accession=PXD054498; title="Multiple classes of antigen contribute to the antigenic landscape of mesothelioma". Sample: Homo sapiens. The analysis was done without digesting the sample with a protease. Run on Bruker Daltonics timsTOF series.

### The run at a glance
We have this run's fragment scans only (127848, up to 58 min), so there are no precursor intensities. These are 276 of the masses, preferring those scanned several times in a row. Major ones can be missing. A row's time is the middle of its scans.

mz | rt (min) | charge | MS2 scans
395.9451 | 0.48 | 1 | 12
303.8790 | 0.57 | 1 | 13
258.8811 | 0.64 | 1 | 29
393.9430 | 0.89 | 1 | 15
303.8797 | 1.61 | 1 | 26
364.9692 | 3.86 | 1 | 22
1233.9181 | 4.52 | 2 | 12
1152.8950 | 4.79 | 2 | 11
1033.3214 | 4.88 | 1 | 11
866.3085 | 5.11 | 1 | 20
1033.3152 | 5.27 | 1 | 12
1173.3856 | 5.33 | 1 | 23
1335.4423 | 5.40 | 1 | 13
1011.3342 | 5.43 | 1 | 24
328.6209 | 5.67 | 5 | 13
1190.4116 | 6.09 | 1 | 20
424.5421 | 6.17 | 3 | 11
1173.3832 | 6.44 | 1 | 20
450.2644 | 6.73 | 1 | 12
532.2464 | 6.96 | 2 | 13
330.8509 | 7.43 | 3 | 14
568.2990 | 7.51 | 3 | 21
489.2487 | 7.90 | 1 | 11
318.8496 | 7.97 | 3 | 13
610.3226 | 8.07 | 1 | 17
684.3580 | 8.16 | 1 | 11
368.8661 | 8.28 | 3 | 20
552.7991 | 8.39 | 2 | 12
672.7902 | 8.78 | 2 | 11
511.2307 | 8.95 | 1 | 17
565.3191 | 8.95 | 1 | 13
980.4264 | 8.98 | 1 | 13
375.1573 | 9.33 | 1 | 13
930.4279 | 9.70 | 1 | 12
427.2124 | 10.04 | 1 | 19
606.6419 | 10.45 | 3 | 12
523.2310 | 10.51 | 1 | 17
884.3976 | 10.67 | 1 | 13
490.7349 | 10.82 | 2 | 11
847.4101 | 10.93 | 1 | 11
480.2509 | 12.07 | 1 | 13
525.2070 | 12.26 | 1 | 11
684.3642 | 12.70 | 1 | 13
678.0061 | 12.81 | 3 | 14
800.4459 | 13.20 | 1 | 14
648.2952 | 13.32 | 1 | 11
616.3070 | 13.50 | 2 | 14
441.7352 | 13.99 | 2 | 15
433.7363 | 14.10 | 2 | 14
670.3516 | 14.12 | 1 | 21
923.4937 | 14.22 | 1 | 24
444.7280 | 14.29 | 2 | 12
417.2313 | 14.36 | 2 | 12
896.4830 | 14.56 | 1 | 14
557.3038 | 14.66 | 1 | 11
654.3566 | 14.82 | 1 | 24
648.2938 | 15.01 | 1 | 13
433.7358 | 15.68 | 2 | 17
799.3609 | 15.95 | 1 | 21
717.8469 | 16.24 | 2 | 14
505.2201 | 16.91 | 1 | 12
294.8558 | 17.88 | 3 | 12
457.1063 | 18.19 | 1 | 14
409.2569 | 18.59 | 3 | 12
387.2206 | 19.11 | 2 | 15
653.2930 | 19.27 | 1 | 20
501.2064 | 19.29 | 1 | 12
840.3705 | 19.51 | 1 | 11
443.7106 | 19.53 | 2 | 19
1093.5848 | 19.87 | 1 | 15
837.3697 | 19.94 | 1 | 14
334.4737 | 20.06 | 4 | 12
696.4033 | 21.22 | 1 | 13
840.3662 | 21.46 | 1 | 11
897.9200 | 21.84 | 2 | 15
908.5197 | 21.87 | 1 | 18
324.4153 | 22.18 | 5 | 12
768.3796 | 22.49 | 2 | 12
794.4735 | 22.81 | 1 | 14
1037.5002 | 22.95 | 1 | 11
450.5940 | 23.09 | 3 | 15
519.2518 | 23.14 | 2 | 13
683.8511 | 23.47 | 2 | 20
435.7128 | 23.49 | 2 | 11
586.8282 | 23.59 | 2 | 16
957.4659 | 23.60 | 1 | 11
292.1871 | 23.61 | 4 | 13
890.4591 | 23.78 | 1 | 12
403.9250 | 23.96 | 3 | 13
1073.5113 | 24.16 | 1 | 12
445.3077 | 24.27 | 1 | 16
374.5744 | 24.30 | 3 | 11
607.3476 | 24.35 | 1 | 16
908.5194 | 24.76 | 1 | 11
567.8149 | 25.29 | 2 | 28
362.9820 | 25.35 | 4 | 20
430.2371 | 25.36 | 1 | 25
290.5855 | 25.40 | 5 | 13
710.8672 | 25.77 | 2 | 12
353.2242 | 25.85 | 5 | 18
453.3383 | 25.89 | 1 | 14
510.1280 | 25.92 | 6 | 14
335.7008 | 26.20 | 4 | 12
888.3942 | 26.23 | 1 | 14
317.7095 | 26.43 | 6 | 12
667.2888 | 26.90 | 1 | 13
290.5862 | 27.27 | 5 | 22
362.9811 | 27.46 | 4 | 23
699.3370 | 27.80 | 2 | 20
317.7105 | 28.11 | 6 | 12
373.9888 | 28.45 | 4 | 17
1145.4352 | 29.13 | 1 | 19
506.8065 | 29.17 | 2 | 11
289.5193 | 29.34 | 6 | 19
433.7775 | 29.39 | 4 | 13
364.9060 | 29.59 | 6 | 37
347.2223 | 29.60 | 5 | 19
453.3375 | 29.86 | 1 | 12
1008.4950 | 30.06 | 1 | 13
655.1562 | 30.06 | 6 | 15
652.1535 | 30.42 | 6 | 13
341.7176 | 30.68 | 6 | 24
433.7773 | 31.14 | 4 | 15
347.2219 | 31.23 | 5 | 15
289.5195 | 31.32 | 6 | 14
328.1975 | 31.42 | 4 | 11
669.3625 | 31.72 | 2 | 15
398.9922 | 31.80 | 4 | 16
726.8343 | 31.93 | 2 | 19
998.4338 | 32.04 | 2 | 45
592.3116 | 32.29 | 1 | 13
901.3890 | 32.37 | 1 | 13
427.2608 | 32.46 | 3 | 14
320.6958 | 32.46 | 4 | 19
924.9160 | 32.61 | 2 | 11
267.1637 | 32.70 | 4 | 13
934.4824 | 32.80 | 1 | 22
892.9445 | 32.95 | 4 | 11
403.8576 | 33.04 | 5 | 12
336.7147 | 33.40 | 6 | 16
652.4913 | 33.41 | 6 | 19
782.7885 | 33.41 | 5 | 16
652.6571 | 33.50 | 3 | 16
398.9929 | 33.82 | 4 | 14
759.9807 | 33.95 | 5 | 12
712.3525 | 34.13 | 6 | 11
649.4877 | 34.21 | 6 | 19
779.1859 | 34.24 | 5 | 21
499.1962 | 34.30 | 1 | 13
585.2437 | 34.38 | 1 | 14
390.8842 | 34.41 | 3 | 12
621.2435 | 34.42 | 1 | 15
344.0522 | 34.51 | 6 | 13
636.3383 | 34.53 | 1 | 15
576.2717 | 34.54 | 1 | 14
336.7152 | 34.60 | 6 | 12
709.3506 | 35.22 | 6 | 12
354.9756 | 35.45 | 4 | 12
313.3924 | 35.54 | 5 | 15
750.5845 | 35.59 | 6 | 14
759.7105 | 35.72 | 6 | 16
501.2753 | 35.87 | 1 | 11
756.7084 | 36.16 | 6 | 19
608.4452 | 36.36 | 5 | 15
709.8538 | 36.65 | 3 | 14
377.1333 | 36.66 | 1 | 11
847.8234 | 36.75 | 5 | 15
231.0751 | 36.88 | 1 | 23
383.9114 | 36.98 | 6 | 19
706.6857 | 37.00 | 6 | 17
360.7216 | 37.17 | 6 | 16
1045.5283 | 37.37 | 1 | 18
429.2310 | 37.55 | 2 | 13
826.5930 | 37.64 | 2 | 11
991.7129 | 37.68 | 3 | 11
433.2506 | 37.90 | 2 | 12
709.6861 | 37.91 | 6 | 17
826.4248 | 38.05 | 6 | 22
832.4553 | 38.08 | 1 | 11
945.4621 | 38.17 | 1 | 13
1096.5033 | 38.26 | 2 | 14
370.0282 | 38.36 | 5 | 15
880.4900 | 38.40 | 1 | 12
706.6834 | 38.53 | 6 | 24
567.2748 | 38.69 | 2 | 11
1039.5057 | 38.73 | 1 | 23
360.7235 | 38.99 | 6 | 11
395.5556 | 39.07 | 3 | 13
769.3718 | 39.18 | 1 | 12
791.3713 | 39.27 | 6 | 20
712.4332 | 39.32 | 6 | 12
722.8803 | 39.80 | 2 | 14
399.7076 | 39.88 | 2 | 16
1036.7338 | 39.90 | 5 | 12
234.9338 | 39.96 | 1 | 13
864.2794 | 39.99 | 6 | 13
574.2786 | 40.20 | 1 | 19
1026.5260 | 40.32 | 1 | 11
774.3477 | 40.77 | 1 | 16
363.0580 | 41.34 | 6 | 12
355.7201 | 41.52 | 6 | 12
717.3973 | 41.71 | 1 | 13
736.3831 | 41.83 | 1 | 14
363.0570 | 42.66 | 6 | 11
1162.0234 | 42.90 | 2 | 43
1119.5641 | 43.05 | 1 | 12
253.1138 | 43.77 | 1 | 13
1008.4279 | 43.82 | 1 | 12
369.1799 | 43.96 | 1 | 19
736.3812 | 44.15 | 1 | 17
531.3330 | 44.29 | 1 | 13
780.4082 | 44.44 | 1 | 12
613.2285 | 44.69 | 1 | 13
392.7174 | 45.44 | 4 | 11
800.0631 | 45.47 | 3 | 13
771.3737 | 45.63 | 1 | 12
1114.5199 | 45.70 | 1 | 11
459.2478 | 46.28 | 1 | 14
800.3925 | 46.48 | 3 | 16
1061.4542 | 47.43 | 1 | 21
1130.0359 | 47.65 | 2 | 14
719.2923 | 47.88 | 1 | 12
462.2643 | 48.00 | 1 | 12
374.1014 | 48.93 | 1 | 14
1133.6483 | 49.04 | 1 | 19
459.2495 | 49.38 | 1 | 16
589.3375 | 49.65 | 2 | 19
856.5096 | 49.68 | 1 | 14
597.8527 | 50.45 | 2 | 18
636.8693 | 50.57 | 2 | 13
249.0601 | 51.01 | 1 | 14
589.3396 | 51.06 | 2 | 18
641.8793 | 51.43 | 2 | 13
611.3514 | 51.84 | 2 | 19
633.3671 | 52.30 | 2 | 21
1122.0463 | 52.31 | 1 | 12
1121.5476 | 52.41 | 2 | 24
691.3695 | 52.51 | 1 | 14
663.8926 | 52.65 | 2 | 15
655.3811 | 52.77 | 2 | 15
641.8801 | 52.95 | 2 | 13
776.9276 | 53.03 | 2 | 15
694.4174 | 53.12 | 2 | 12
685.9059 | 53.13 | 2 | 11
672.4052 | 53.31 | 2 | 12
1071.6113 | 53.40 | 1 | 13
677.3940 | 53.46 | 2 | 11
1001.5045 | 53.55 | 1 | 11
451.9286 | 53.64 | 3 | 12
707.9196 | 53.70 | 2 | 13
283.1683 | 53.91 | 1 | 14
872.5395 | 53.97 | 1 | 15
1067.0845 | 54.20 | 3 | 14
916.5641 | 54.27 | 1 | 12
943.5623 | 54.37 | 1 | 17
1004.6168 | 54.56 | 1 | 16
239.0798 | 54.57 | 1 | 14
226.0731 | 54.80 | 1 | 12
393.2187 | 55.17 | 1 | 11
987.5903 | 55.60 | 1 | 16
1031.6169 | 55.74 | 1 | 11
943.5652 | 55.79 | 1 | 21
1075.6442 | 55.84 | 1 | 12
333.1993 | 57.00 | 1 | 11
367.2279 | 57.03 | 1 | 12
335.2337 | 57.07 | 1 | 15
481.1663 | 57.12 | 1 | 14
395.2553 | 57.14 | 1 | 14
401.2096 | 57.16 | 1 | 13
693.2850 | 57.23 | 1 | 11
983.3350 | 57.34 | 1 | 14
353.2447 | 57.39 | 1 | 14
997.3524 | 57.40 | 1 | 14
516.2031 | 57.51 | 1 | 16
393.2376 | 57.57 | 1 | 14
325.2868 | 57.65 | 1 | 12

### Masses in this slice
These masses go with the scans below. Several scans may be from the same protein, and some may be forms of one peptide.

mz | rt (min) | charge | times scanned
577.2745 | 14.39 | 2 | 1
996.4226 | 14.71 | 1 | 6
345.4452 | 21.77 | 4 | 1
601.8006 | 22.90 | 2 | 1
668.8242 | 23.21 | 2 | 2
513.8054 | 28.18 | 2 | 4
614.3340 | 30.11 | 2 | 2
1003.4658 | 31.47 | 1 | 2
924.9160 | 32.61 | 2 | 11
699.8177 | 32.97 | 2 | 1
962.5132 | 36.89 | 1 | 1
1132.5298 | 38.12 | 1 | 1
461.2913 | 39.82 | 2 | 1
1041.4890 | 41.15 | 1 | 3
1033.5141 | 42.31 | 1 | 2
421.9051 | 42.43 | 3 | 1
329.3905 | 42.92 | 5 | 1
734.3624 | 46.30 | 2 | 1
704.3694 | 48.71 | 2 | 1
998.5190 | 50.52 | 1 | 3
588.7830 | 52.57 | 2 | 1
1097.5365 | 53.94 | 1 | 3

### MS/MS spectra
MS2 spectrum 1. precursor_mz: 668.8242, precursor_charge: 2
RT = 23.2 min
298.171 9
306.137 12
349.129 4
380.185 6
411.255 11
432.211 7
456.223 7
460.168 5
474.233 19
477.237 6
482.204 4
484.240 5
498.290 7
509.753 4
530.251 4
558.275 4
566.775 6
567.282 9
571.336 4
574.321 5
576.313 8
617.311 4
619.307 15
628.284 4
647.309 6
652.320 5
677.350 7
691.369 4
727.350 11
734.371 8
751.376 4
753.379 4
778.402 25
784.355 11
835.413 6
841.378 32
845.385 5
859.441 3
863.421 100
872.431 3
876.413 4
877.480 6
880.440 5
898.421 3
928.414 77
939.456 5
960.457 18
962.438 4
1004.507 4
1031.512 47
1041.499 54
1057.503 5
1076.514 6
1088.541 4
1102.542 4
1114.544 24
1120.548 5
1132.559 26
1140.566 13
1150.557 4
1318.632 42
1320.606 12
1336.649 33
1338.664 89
Best hit: LEHPVTGEPATW (firm)
Peak identities:
m/z 863.421: b8
m/z 1031.512: b10
m/z 1132.559: b11
m/z 1114.544: b11-H2O
m/z 474.233: y4
m/z 960.457: b9
m/z 306.137: y2
m/z 298.171: int PVT
m/z 576.313: b5
m/z 734.371: b7
m/z 677.350: b6
m/z 432.211: b8^2+
m/z 456.223: y4-H2O
m/z 380.185: b3
m/z 835.413: a8
m/z 477.237: b4
m/z 566.775: b11^2+
m/z 1076.514: y10-H2O
m/z 845.385: b8-H2O
m/z 939.456: y9-H2O
m/z 558.275: b5-H2O

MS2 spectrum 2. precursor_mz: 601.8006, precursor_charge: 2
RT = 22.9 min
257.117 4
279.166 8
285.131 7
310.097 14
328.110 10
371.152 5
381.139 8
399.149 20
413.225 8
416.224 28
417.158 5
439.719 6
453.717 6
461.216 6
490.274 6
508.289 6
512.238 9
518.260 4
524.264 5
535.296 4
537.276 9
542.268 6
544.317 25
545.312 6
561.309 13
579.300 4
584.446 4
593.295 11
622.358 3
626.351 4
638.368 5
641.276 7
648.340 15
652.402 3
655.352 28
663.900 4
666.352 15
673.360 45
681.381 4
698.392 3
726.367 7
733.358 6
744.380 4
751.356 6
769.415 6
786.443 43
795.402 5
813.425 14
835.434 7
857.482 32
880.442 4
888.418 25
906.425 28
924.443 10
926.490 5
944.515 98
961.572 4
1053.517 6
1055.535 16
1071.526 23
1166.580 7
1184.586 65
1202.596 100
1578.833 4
Best hit: EESAIEKHFL (firm)
Peak identities:
m/z 1202.596: precursor
m/z 944.515: y8
m/z 673.360: y5
m/z 786.443: y6
m/z 857.482: y7
m/z 416.224: y3
m/z 906.425: b8-H2O
m/z 655.352: y5-H2O
m/z 544.317: y4
m/z 399.149: b4-H2O
m/z 1055.535: y9-H2O
m/z 593.295: precursor-NH3^2+
m/z 924.443: b8
m/z 328.110: b3-H2O
m/z 512.238: b5-H2O
m/z 537.276: y9^2+
m/z 279.166: y2
m/z 413.225: int KHF
m/z 285.131: int HF
m/z 641.276: b6-H2O
m/z 545.312: y4 isotope
m/z 542.268: int EKHF
m/z 508.289: int IEKH
m/z 769.415: y6-NH3
m/z 453.717: b8-H2O^2+
m/z 926.490: y8-H2O
m/z 417.158: b4

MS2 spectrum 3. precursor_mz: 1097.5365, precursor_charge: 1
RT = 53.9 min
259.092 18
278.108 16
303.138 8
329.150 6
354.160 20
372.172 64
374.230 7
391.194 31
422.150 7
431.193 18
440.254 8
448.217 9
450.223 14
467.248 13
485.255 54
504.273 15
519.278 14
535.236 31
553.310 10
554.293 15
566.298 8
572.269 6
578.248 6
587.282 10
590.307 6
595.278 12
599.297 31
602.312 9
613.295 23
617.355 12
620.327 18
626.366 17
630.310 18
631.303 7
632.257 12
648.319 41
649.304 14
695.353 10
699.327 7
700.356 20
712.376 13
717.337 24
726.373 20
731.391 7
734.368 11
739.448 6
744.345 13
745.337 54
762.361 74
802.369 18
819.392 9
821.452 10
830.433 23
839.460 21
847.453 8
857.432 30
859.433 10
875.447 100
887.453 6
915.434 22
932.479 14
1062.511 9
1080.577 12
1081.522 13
Best hit: EEILYNLGF (firm)
Peak identities:
m/z 875.447: b7
m/z 762.361: b6
m/z 372.172: b3
m/z 745.337: b6-NH3
m/z 485.255: b4
m/z 648.319: b5
m/z 391.194: int LYN
m/z 857.432: b7-H2O
m/z 613.295: y5
m/z 915.434: b8-NH3
m/z 839.460: y7
m/z 726.373: y6
m/z 630.310: b5-H2O
m/z 620.327: a5
m/z 259.092: b2
m/z 278.108: int YN
m/z 504.273: int ILYN
m/z 450.223: y4
m/z 519.278: int EILY
m/z 932.479: b8
m/z 744.345: b6-H2O
m/z 467.248: b4-H2O
m/z 734.368: a6
m/z 448.217: int YNLG
m/z 847.453: a7
m/z 631.303: b5-H2O isotope

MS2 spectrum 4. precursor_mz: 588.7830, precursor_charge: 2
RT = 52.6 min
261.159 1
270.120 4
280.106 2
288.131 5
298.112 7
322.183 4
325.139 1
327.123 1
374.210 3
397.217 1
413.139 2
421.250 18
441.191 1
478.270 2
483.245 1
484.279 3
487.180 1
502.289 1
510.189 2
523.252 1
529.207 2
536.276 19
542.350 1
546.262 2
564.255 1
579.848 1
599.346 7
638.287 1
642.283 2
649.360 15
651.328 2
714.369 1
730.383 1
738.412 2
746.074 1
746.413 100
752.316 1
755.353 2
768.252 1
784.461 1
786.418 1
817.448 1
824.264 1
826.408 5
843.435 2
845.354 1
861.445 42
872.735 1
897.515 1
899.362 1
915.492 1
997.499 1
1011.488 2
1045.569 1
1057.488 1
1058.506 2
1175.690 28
Best hit: EWDPLDVRF (firm)
Peak identities:
m/z 746.413: y6
m/z 861.445: y7
m/z 536.276: y4
m/z 421.250: y3
m/z 649.360: y5
m/z 298.112: b2-H2O
m/z 288.131: a2
m/z 322.183: y2
m/z 484.279: int LDVR
m/z 1011.488: b8
m/z 510.189: b4-H2O
m/z 413.139: b3-H2O
m/z 843.435: y7-H2O
m/z 441.191: int DPLD

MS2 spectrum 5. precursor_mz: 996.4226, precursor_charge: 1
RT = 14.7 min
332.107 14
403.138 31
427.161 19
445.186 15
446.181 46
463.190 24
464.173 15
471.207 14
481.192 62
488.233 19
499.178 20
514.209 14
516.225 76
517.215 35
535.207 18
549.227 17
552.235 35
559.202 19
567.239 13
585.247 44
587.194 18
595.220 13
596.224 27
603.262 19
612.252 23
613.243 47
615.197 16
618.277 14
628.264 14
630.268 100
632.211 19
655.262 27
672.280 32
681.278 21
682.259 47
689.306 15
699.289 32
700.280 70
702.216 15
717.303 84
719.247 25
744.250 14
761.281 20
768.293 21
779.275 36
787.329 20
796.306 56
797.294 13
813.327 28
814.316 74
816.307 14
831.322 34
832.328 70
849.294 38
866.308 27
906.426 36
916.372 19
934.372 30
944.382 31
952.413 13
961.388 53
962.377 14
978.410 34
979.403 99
Best hit: ISDEANSNF (firm)
Peak identities:
m/z 630.268: b6
m/z 979.403: precursor-NH3
m/z 717.303: b7
m/z 516.225: b5
m/z 814.316: b8-NH3
m/z 700.280: b7-NH3
m/z 481.192: y4
m/z 796.306: y7
m/z 613.243: b6-NH3
m/z 779.275: y7-NH3
m/z 552.235: y5
m/z 978.410: precursor-H2O
m/z 831.322: b8
m/z 699.289: b7-H2O
m/z 403.138: int SDEA
m/z 813.327: b8-H2O
m/z 866.308: y8-NH3
m/z 463.190: y4-H2O
m/z 612.252: b6-H2O
m/z 681.278: y6
m/z 488.233: a5
m/z 535.207: y5-NH3
m/z 445.186: b4
m/z 689.306: a7
m/z 464.173: y4-NH3
m/z 332.107: int SDE

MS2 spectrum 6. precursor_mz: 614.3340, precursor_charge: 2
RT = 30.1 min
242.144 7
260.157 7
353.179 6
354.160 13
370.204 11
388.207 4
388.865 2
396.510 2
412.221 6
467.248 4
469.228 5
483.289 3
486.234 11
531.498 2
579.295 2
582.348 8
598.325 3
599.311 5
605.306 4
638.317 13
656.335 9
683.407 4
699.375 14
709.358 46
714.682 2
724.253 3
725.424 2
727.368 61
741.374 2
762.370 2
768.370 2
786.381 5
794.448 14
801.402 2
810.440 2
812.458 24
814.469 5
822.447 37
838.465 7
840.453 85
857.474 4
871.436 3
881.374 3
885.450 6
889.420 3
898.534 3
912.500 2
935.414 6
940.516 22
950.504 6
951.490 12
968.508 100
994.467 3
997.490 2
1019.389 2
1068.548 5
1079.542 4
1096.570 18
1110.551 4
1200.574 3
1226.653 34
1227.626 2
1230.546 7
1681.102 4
Best hit: EEARLGALQQL (firm)
Peak identities:
m/z 968.508: b9
m/z 840.453: b8
m/z 727.368: b7
m/z 709.358: b7-H2O
m/z 822.447: b8-H2O
m/z 812.458: a8
m/z 940.516: a9
m/z 1096.570: b10
m/z 699.375: a7
m/z 638.317: b6-H2O
m/z 951.490: b9-NH3
m/z 370.204: y3-H2O
m/z 486.234: b4
m/z 656.335: b6
m/z 242.144: y2-H2O
m/z 260.157: y2
m/z 950.504: b9-H2O
m/z 412.221: b8-NH3^2+
m/z 599.311: b5
m/z 388.207: y3
m/z 1079.542: b10-NH3
m/z 483.289: y4-H2O
m/z 898.534: y8
m/z 725.424: y7-NH3

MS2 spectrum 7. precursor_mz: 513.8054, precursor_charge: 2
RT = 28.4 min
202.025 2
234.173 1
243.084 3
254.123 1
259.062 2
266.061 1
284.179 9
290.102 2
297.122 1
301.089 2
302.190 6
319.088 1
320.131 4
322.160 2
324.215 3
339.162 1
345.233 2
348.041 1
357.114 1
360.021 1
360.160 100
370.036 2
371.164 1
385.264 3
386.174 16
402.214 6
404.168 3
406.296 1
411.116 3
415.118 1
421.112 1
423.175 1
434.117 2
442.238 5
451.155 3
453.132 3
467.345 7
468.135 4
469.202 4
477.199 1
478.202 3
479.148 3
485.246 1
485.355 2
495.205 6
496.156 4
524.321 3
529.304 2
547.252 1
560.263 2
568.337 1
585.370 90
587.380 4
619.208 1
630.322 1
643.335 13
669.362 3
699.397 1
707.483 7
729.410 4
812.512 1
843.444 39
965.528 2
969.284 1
Best hit: unknown

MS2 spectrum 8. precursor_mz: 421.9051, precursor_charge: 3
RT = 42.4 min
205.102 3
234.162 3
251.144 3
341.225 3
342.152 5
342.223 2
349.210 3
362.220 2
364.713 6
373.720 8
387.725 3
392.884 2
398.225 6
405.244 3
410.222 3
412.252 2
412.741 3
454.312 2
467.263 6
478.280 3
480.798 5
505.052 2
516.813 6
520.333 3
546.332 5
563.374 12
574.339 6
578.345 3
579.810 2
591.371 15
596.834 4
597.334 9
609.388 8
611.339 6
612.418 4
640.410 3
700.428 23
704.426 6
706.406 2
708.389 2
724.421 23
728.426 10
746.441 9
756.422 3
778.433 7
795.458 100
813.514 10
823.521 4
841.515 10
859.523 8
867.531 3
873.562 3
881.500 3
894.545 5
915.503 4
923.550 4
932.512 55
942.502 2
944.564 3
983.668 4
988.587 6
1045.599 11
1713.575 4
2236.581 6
Best hit: AFLHALRLHW (fair); alternatively AFLHAIRLHW (speculative)
These differ only by I and L, which have the same mass.
Peak identities, assuming the first:
m/z 795.458: y6
m/z 932.512: y7
m/z 724.421: y5
m/z 1045.599: y8
m/z 778.433: y6-NH3
m/z 398.225: y6^2+
m/z 611.339: y4
m/z 342.152: y2
m/z 596.834: y9^2+
m/z 915.503: y7-NH3
m/z 251.144: int LH
m/z 341.225: int ALR
m/z 205.102: y1
m/z 520.333: int LRLH
m/z 478.280: int HALR
m/z 349.210: y8^3+
m/z 405.244: b7^2+
m/z 454.312: int ALRL

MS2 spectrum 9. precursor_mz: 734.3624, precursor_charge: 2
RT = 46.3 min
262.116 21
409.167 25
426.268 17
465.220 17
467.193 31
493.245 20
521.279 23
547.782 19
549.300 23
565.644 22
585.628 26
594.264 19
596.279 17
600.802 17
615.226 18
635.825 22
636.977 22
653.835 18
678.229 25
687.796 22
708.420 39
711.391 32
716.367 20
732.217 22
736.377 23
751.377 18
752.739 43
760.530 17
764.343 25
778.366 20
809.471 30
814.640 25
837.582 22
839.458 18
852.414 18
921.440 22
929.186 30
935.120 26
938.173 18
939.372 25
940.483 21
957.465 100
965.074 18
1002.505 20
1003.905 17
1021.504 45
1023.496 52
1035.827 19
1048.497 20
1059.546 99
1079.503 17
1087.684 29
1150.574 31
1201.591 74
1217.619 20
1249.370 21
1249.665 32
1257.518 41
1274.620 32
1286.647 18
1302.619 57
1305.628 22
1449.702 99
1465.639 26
Best hit: YSGTGYKLSPFTF (firm)
Peak identities:
m/z 957.465: b9
m/z 1059.546: y9
m/z 1201.591: b11
m/z 1302.619: b12
m/z 1274.620: a12
m/z 711.391: y6
m/z 409.167: b4
m/z 521.279: y9-H2O^2+
m/z 1217.619: y11
m/z 493.245: y4-H2O
m/z 1002.505: y8
m/z 839.458: y7
m/z 1286.647: y12-H2O
m/z 852.414: b8-H2O
m/z 426.268: int KLSP
m/z 600.802: y11-NH3^2+

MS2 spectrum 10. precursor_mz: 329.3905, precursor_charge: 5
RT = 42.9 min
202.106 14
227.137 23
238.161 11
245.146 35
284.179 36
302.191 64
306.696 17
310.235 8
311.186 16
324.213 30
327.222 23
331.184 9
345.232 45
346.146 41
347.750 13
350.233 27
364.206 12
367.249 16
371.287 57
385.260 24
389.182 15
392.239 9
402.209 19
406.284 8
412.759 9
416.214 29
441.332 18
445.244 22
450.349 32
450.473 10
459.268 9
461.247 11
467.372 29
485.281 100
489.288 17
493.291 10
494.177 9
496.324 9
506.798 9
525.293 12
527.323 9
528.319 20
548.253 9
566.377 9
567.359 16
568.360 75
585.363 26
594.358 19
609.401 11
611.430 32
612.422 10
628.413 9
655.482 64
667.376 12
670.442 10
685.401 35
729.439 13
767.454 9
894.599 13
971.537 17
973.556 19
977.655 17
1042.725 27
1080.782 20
Best hit: no reliable match

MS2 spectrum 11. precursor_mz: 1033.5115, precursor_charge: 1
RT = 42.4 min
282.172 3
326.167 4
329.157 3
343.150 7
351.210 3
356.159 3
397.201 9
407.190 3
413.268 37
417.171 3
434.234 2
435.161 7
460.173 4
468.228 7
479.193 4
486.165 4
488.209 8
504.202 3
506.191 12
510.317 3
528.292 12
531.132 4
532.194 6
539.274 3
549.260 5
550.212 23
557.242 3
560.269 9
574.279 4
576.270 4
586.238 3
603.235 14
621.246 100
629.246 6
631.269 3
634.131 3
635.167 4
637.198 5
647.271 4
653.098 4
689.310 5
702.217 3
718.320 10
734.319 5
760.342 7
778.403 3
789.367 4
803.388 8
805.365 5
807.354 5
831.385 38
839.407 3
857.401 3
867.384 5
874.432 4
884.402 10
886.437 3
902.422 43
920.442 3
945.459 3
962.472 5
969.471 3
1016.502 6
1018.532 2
Best hit: APSSYDPLAL (firm)
Peak identities:
m/z 621.246: b6
m/z 902.422: b9
m/z 831.385: b8
m/z 413.268: y4
m/z 550.212: int PSSYD
m/z 603.235: b6-H2O
m/z 528.292: y5
m/z 884.402: b9-H2O
m/z 718.320: b7
m/z 397.201: int DPLA
m/z 803.388: a8
m/z 488.209: b5-H2O
m/z 343.150: b4
m/z 1016.502: precursor-NH3
m/z 962.472: y9
m/z 326.167: int DPL
m/z 647.271: int PSSYDP
m/z 874.432: a9
m/z 778.403: y7

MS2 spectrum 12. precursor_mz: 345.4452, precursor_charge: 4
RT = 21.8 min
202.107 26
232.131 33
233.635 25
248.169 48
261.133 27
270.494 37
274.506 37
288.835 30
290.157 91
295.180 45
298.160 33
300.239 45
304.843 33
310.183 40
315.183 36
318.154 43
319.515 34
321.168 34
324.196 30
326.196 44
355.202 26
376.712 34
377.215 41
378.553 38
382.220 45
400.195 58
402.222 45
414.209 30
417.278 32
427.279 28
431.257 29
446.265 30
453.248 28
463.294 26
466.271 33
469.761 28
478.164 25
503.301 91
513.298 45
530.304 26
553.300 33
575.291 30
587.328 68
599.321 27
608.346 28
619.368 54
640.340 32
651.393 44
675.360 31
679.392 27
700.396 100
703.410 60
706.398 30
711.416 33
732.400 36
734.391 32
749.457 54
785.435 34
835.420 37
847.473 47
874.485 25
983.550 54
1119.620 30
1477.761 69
Best hit: no confident match

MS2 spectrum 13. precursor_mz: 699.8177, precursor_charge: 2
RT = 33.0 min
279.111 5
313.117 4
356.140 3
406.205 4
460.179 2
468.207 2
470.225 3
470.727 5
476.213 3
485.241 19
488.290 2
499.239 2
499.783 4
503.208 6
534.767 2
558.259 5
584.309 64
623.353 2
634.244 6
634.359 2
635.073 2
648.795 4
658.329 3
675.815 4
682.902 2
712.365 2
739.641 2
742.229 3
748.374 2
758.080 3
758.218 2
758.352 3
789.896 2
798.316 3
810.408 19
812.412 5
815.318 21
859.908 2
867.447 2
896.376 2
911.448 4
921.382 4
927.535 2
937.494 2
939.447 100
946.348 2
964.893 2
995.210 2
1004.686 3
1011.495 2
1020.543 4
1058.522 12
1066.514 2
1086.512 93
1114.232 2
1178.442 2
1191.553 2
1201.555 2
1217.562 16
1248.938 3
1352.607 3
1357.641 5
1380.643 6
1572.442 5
Best hit: RVNDVPEEFMY (firm)
Peak identities:
m/z 939.447: b8
m/z 1086.512: b9
m/z 584.309: b5
m/z 815.318: y6
m/z 485.241: b4
m/z 810.408: b7
m/z 1217.562: b10
m/z 1058.522: a9
m/z 503.208: int PEEF
m/z 634.244: int PEEFM
m/z 279.111: int FM
m/z 313.117: y2
m/z 911.448: a8
m/z 356.140: int PEE
m/z 470.225: b8^2+
m/z 468.207: b4-NH3
m/z 460.179: y3
m/z 896.376: y7-H2O

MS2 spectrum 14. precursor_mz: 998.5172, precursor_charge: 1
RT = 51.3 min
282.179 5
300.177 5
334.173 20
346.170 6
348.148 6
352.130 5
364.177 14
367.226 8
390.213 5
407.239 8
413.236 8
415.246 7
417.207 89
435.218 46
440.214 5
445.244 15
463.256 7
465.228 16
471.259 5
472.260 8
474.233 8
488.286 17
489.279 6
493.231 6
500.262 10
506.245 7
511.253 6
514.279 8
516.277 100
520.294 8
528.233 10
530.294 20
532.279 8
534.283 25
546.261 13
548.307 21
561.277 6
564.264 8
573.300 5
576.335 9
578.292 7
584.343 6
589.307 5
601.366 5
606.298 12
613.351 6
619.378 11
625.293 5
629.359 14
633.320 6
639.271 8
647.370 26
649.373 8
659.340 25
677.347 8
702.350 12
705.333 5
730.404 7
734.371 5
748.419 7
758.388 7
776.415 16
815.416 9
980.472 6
Best hit: AYVTVLEGF (firm)
Peak identities:
m/z 516.277: b5-H2O
m/z 417.207: b4-H2O
m/z 435.218: b4
m/z 647.370: b6
m/z 534.283: b5
m/z 334.173: b3
m/z 465.228: y4
m/z 776.415: b7
m/z 364.177: int YVT
m/z 629.359: b6-H2O
m/z 619.378: a6
m/z 815.416: b8-H2O
m/z 463.256: int YVTV
m/z 748.419: a7
m/z 346.170: int YVT-H2O

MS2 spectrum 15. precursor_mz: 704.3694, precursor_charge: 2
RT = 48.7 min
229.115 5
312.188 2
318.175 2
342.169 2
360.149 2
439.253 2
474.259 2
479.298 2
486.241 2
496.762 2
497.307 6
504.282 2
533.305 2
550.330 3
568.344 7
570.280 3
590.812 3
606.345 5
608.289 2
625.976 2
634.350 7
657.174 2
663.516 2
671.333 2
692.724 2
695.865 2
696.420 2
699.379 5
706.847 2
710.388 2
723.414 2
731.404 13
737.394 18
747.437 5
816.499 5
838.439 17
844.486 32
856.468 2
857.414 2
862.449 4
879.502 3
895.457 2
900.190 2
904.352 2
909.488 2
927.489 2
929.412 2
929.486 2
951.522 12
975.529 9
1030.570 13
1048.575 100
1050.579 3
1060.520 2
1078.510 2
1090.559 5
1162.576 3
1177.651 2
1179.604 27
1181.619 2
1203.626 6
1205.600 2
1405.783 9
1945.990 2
Best hit: VEMPLTGKAYLW (firm)
Peak identities:
m/z 1048.575: y9
m/z 1179.604: y10
m/z 737.394: y6
m/z 838.439: y7
m/z 1030.570: y9-H2O
m/z 951.522: y8
m/z 568.344: int PLTGKA
m/z 497.307: int PLTGK
m/z 1203.626: b11
m/z 1090.559: b10
m/z 229.115: b2
m/z 1162.576: y10-NH3
m/z 570.280: b5
m/z 927.489: b9
m/z 671.333: b6
m/z 360.149: b3
m/z 909.488: b9-H2O
m/z 856.468: b8
m/z 695.865: precursor-NH3^2+
m/z 312.188: int PLT
m/z 318.175: y2

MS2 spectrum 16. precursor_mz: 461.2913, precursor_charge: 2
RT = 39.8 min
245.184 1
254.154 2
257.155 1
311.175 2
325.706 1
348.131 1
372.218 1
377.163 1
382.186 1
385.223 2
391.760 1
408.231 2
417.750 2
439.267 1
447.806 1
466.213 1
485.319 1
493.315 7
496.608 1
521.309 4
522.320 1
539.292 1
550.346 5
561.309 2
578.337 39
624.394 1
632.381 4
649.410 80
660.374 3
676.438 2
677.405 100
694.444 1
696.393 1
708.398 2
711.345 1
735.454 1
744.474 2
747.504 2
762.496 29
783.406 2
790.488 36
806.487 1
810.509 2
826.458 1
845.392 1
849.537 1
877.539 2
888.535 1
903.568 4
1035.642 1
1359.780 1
Best hit: RPGPIGVLL (firm)
Peak identities:
m/z 677.405: b7
m/z 649.410: a7
m/z 578.337: b6
m/z 790.488: b8
m/z 762.496: a8
m/z 493.315: a5
m/z 550.346: a6
m/z 521.309: b5
m/z 660.374: b7-NH3
m/z 408.231: b4
m/z 311.175: b3
m/z 561.309: b6-NH3
m/z 254.154: b2
m/z 245.184: y2
m/z 522.320: b5 isotope

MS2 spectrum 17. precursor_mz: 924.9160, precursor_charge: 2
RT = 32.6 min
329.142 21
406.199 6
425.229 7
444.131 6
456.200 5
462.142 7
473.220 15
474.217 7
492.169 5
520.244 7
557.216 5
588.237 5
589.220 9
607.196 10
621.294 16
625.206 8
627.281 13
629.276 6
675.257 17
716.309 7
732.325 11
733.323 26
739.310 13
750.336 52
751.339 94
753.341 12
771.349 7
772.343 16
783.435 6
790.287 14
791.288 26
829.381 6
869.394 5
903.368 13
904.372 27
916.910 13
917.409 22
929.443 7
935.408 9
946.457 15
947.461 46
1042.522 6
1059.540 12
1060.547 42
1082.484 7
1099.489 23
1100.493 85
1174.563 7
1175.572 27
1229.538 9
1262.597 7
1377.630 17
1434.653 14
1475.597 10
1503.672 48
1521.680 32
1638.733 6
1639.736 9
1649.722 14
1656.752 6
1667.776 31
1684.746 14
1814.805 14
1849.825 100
Best hit: unassigned

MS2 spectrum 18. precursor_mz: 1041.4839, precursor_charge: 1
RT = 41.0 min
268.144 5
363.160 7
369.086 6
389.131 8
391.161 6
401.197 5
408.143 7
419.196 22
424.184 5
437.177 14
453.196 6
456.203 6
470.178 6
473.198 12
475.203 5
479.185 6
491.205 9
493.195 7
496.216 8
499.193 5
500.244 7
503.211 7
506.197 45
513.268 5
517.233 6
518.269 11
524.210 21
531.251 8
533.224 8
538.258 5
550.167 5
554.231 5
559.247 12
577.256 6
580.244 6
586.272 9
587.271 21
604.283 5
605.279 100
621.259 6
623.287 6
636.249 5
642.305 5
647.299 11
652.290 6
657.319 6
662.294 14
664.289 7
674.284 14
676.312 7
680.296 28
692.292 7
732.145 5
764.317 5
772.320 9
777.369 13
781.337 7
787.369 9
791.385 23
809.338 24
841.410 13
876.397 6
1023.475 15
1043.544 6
Best hit: SYWSVGETI (firm)
Peak identities:
m/z 506.197: b4-H2O
m/z 680.296: b6
m/z 809.338: b7
m/z 791.385: y7
m/z 524.210: b4
m/z 1023.475: precursor-H2O
m/z 437.177: b3
m/z 496.216: a4
m/z 781.337: a7
m/z 401.197: y4-H2O

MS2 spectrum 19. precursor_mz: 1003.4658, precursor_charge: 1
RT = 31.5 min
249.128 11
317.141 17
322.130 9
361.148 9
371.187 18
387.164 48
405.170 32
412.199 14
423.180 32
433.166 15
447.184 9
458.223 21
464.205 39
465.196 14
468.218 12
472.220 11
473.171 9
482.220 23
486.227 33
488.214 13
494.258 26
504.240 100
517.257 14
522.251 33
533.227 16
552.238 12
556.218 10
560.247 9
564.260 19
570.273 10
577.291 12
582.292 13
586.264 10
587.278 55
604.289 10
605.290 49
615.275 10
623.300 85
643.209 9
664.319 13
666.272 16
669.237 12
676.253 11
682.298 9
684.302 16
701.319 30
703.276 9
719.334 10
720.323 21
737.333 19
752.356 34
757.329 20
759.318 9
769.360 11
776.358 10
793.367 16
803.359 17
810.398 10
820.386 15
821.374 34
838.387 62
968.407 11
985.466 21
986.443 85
Best hit: SFSTVTNTF (firm)
Peak identities:
m/z 504.240: b5-H2O
m/z 623.300: b6
m/z 986.443: precursor-NH3
m/z 838.387: b8
m/z 605.290: b6-H2O
m/z 464.205: y4-H2O
m/z 821.374: b8-NH3
m/z 752.356: y7-NH3
m/z 522.251: b5
m/z 423.180: b4
m/z 405.170: b4-H2O
m/z 494.258: a5
m/z 482.220: y4
m/z 985.466: precursor-H2O
m/z 720.323: b7-NH3
m/z 564.260: y5-NH3
m/z 737.333: b7
m/z 317.141: int TNT
m/z 820.386: b8-H2O
m/z 465.196: y4-NH3
m/z 664.319: y6-H2O
m/z 769.360: y7
m/z 810.398: a8
m/z 719.334: b7-H2O
m/z 322.130: b3

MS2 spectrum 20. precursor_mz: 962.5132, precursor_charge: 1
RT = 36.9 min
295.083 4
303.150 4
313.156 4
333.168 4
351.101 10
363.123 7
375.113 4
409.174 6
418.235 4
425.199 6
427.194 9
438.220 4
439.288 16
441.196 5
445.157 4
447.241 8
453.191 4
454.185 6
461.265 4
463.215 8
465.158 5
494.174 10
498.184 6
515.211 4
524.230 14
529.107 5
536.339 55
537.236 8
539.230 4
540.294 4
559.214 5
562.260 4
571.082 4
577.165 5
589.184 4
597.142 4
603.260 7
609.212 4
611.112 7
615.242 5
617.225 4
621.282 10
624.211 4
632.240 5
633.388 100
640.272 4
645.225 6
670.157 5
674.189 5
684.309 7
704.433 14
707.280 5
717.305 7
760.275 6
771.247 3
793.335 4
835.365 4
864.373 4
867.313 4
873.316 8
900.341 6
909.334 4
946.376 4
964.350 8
Best hit: EEAPPPPLL (firm)
Peak identities:
m/z 633.388: y6
m/z 536.339: y5
m/z 439.288: y4
m/z 524.230: b5
m/z 704.433: y7
m/z 621.282: b6

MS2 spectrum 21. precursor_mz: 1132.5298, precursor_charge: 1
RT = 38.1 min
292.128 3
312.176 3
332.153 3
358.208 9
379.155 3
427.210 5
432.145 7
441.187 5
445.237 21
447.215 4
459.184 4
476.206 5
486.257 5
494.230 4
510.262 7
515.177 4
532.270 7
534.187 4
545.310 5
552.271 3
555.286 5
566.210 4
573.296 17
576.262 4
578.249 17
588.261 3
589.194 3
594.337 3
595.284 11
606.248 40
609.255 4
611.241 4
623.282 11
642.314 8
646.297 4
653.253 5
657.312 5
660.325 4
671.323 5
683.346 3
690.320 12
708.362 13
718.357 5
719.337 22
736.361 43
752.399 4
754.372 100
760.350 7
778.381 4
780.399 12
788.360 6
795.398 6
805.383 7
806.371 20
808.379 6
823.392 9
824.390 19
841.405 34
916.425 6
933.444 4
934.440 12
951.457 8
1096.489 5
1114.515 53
Best hit: QYSPFLSQY (firm)
Peak identities:
m/z 754.372: y6
m/z 1114.515: precursor-H2O
m/z 736.361: b6
m/z 606.248: b5-NH3
m/z 841.405: y7
m/z 719.337: b6-NH3
m/z 445.237: int SPFL
m/z 806.371: b7-NH3
m/z 824.390: y7-NH3
m/z 573.296: int PFLSQ
m/z 708.362: a6
m/z 934.440: b8-NH3
m/z 623.282: b5
m/z 595.284: a5
m/z 358.208: int PFL
m/z 823.392: b7
m/z 951.457: b8
m/z 805.383: b7-H2O
m/z 510.262: y4
m/z 795.398: a7
m/z 657.312: y5
m/z 718.357: b6-H2O
m/z 476.206: b4
m/z 933.444: b8-H2O
m/z 459.184: b4-NH3
m/z 379.155: b3
m/z 332.153: int SPF
m/z 292.128: b2

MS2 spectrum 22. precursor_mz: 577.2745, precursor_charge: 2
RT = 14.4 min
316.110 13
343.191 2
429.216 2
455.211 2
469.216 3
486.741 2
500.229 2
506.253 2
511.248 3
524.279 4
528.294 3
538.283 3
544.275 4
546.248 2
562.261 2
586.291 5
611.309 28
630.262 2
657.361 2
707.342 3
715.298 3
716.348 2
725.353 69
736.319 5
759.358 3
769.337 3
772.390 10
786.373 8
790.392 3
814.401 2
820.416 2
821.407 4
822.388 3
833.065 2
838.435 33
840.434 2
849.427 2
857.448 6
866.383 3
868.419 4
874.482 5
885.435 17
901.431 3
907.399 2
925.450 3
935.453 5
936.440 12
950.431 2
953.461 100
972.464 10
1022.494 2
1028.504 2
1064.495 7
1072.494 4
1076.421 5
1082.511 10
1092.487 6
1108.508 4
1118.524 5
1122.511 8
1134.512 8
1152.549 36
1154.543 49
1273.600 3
Best hit: AEDLNSRVSY (firm)
Peak identities:
m/z 953.461: y8
m/z 725.353: y6
m/z 838.435: y7
m/z 611.309: y5
m/z 885.435: b8
m/z 316.110: b3
m/z 936.440: y8-NH3
m/z 972.464: b9
m/z 1082.511: y9
m/z 786.373: b7
m/z 1064.495: y9-H2O
m/z 857.448: a8
m/z 935.453: y8-H2O
m/z 868.419: b8-NH3
m/z 524.279: y4
m/z 821.407: y7-NH3
m/z 769.337: b7-NH3
m/z 707.342: y6-H2O
m/z 486.741: b9^2+
m/z 630.262: b6
m/z 820.416: y7-H2O

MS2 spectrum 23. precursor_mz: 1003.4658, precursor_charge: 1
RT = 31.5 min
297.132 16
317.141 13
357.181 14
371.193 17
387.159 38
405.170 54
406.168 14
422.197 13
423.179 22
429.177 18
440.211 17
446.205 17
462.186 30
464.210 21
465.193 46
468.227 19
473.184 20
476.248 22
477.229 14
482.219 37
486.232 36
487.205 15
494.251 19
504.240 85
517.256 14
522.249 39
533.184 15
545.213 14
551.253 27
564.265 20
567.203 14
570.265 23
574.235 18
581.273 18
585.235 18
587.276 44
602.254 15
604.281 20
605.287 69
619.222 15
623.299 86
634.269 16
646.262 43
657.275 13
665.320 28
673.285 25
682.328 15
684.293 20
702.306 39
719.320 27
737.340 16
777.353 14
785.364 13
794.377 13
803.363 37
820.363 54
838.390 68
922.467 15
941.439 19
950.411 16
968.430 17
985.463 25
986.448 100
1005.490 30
Same precursor as scan 19 and at about the same time. Recurring here: scan 19's b4, b5, b6, b7, b8 and y4.
Best hit: SFSTVTNTF (firm)
Peak identities:
m/z 986.448: precursor-NH3
m/z 623.299: b6
m/z 504.240: b5-H2O
m/z 605.287: b6-H2O
m/z 838.390: b8
m/z 820.363: b8-H2O
m/z 405.170: b4-H2O
m/z 465.193: y4-NH3
m/z 522.249: b5
m/z 482.219: y4
m/z 665.320: y6-NH3
m/z 719.320: b7-H2O
m/z 985.463: precursor-H2O
m/z 423.179: b4
m/z 464.210: y4-H2O
m/z 564.265: y5-NH3
m/z 494.251: a5
m/z 581.273: y5
m/z 737.340: b7
m/z 682.328: y6
m/z 406.168: b4-H2O isotope
m/z 317.141: int TNT

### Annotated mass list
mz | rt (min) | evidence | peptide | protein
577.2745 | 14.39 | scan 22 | AEDLNSRVSY | TMED3
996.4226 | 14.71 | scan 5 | ISDEANSNF | ITPRID2
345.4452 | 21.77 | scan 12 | unlabelled | -
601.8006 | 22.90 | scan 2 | EESAIEKHFL | RBM34
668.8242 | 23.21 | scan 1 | LEHPVTGEPATW | TCIRG1
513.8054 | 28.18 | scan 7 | unlabelled | -
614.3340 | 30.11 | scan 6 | EEARLGALQQL | TCIRG1
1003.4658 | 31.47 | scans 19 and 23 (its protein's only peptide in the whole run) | SFSTVTNTF | PIK3R6 (rests on one peptide)
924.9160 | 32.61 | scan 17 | unlabelled | -
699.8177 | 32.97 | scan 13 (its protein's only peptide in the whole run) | RVNDVPEEFMY | SEC24B (rests on one peptide)
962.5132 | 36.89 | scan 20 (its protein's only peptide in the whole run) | EEAPPPPLL | RNGTT (rests on one peptide)
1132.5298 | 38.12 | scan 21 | QYSPFLSQY | SIK2
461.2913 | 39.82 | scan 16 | RPGPIGVLL | TJP2
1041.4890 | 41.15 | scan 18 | SYWSVGETI | TMED3
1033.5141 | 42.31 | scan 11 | APSSYDPLAL | SIK2
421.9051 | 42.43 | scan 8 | AFLHALRLHW (I or L uncertain) | TCIRG1 (or a close relative)
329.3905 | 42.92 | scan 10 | unlabelled | -
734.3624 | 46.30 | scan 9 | YSGTGYKLSPFTF | TCIRG1
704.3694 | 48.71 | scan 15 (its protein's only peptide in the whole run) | VEMPLTGKAYLW | CACTIN (rests on one peptide)
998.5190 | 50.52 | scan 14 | AYVTVLEGF | IFNAR2
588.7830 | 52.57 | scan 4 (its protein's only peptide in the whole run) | EWDPLDVRF | WDPCP (rests on one peptide)
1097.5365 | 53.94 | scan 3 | EEILYNLGF | ITPRID2

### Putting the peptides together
- Scans 1, 6, 8 and 9: 4 peptides of V-type proton ATPase 116 kDa subunit a 3 (TCIRG1, Q13488). These scans cover residues 205-216, 250-260, 796-805 and 813-825 of its 830 residues. 1 of the peptides could also come from a close relative.
- Scans 3 and 5: 2 peptides of Protein ITPRID2 (ITPRID2, P28290). These scans cover residues 181-189 and 379-387 of its 1259 residues.
- Scans 11 and 21: 2 peptides of Serine/threonine-protein kinase SIK2 (SIK2, Q9H0K1). These scans cover residues 786-794 and 891-900 of its 926 residues.
- Scans 18 and 22: 2 peptides of Transmembrane emp24 domain-containing protein 3 (TMED3, Q9Y3Q3). These scans cover residues 172-188 of its 217 residues.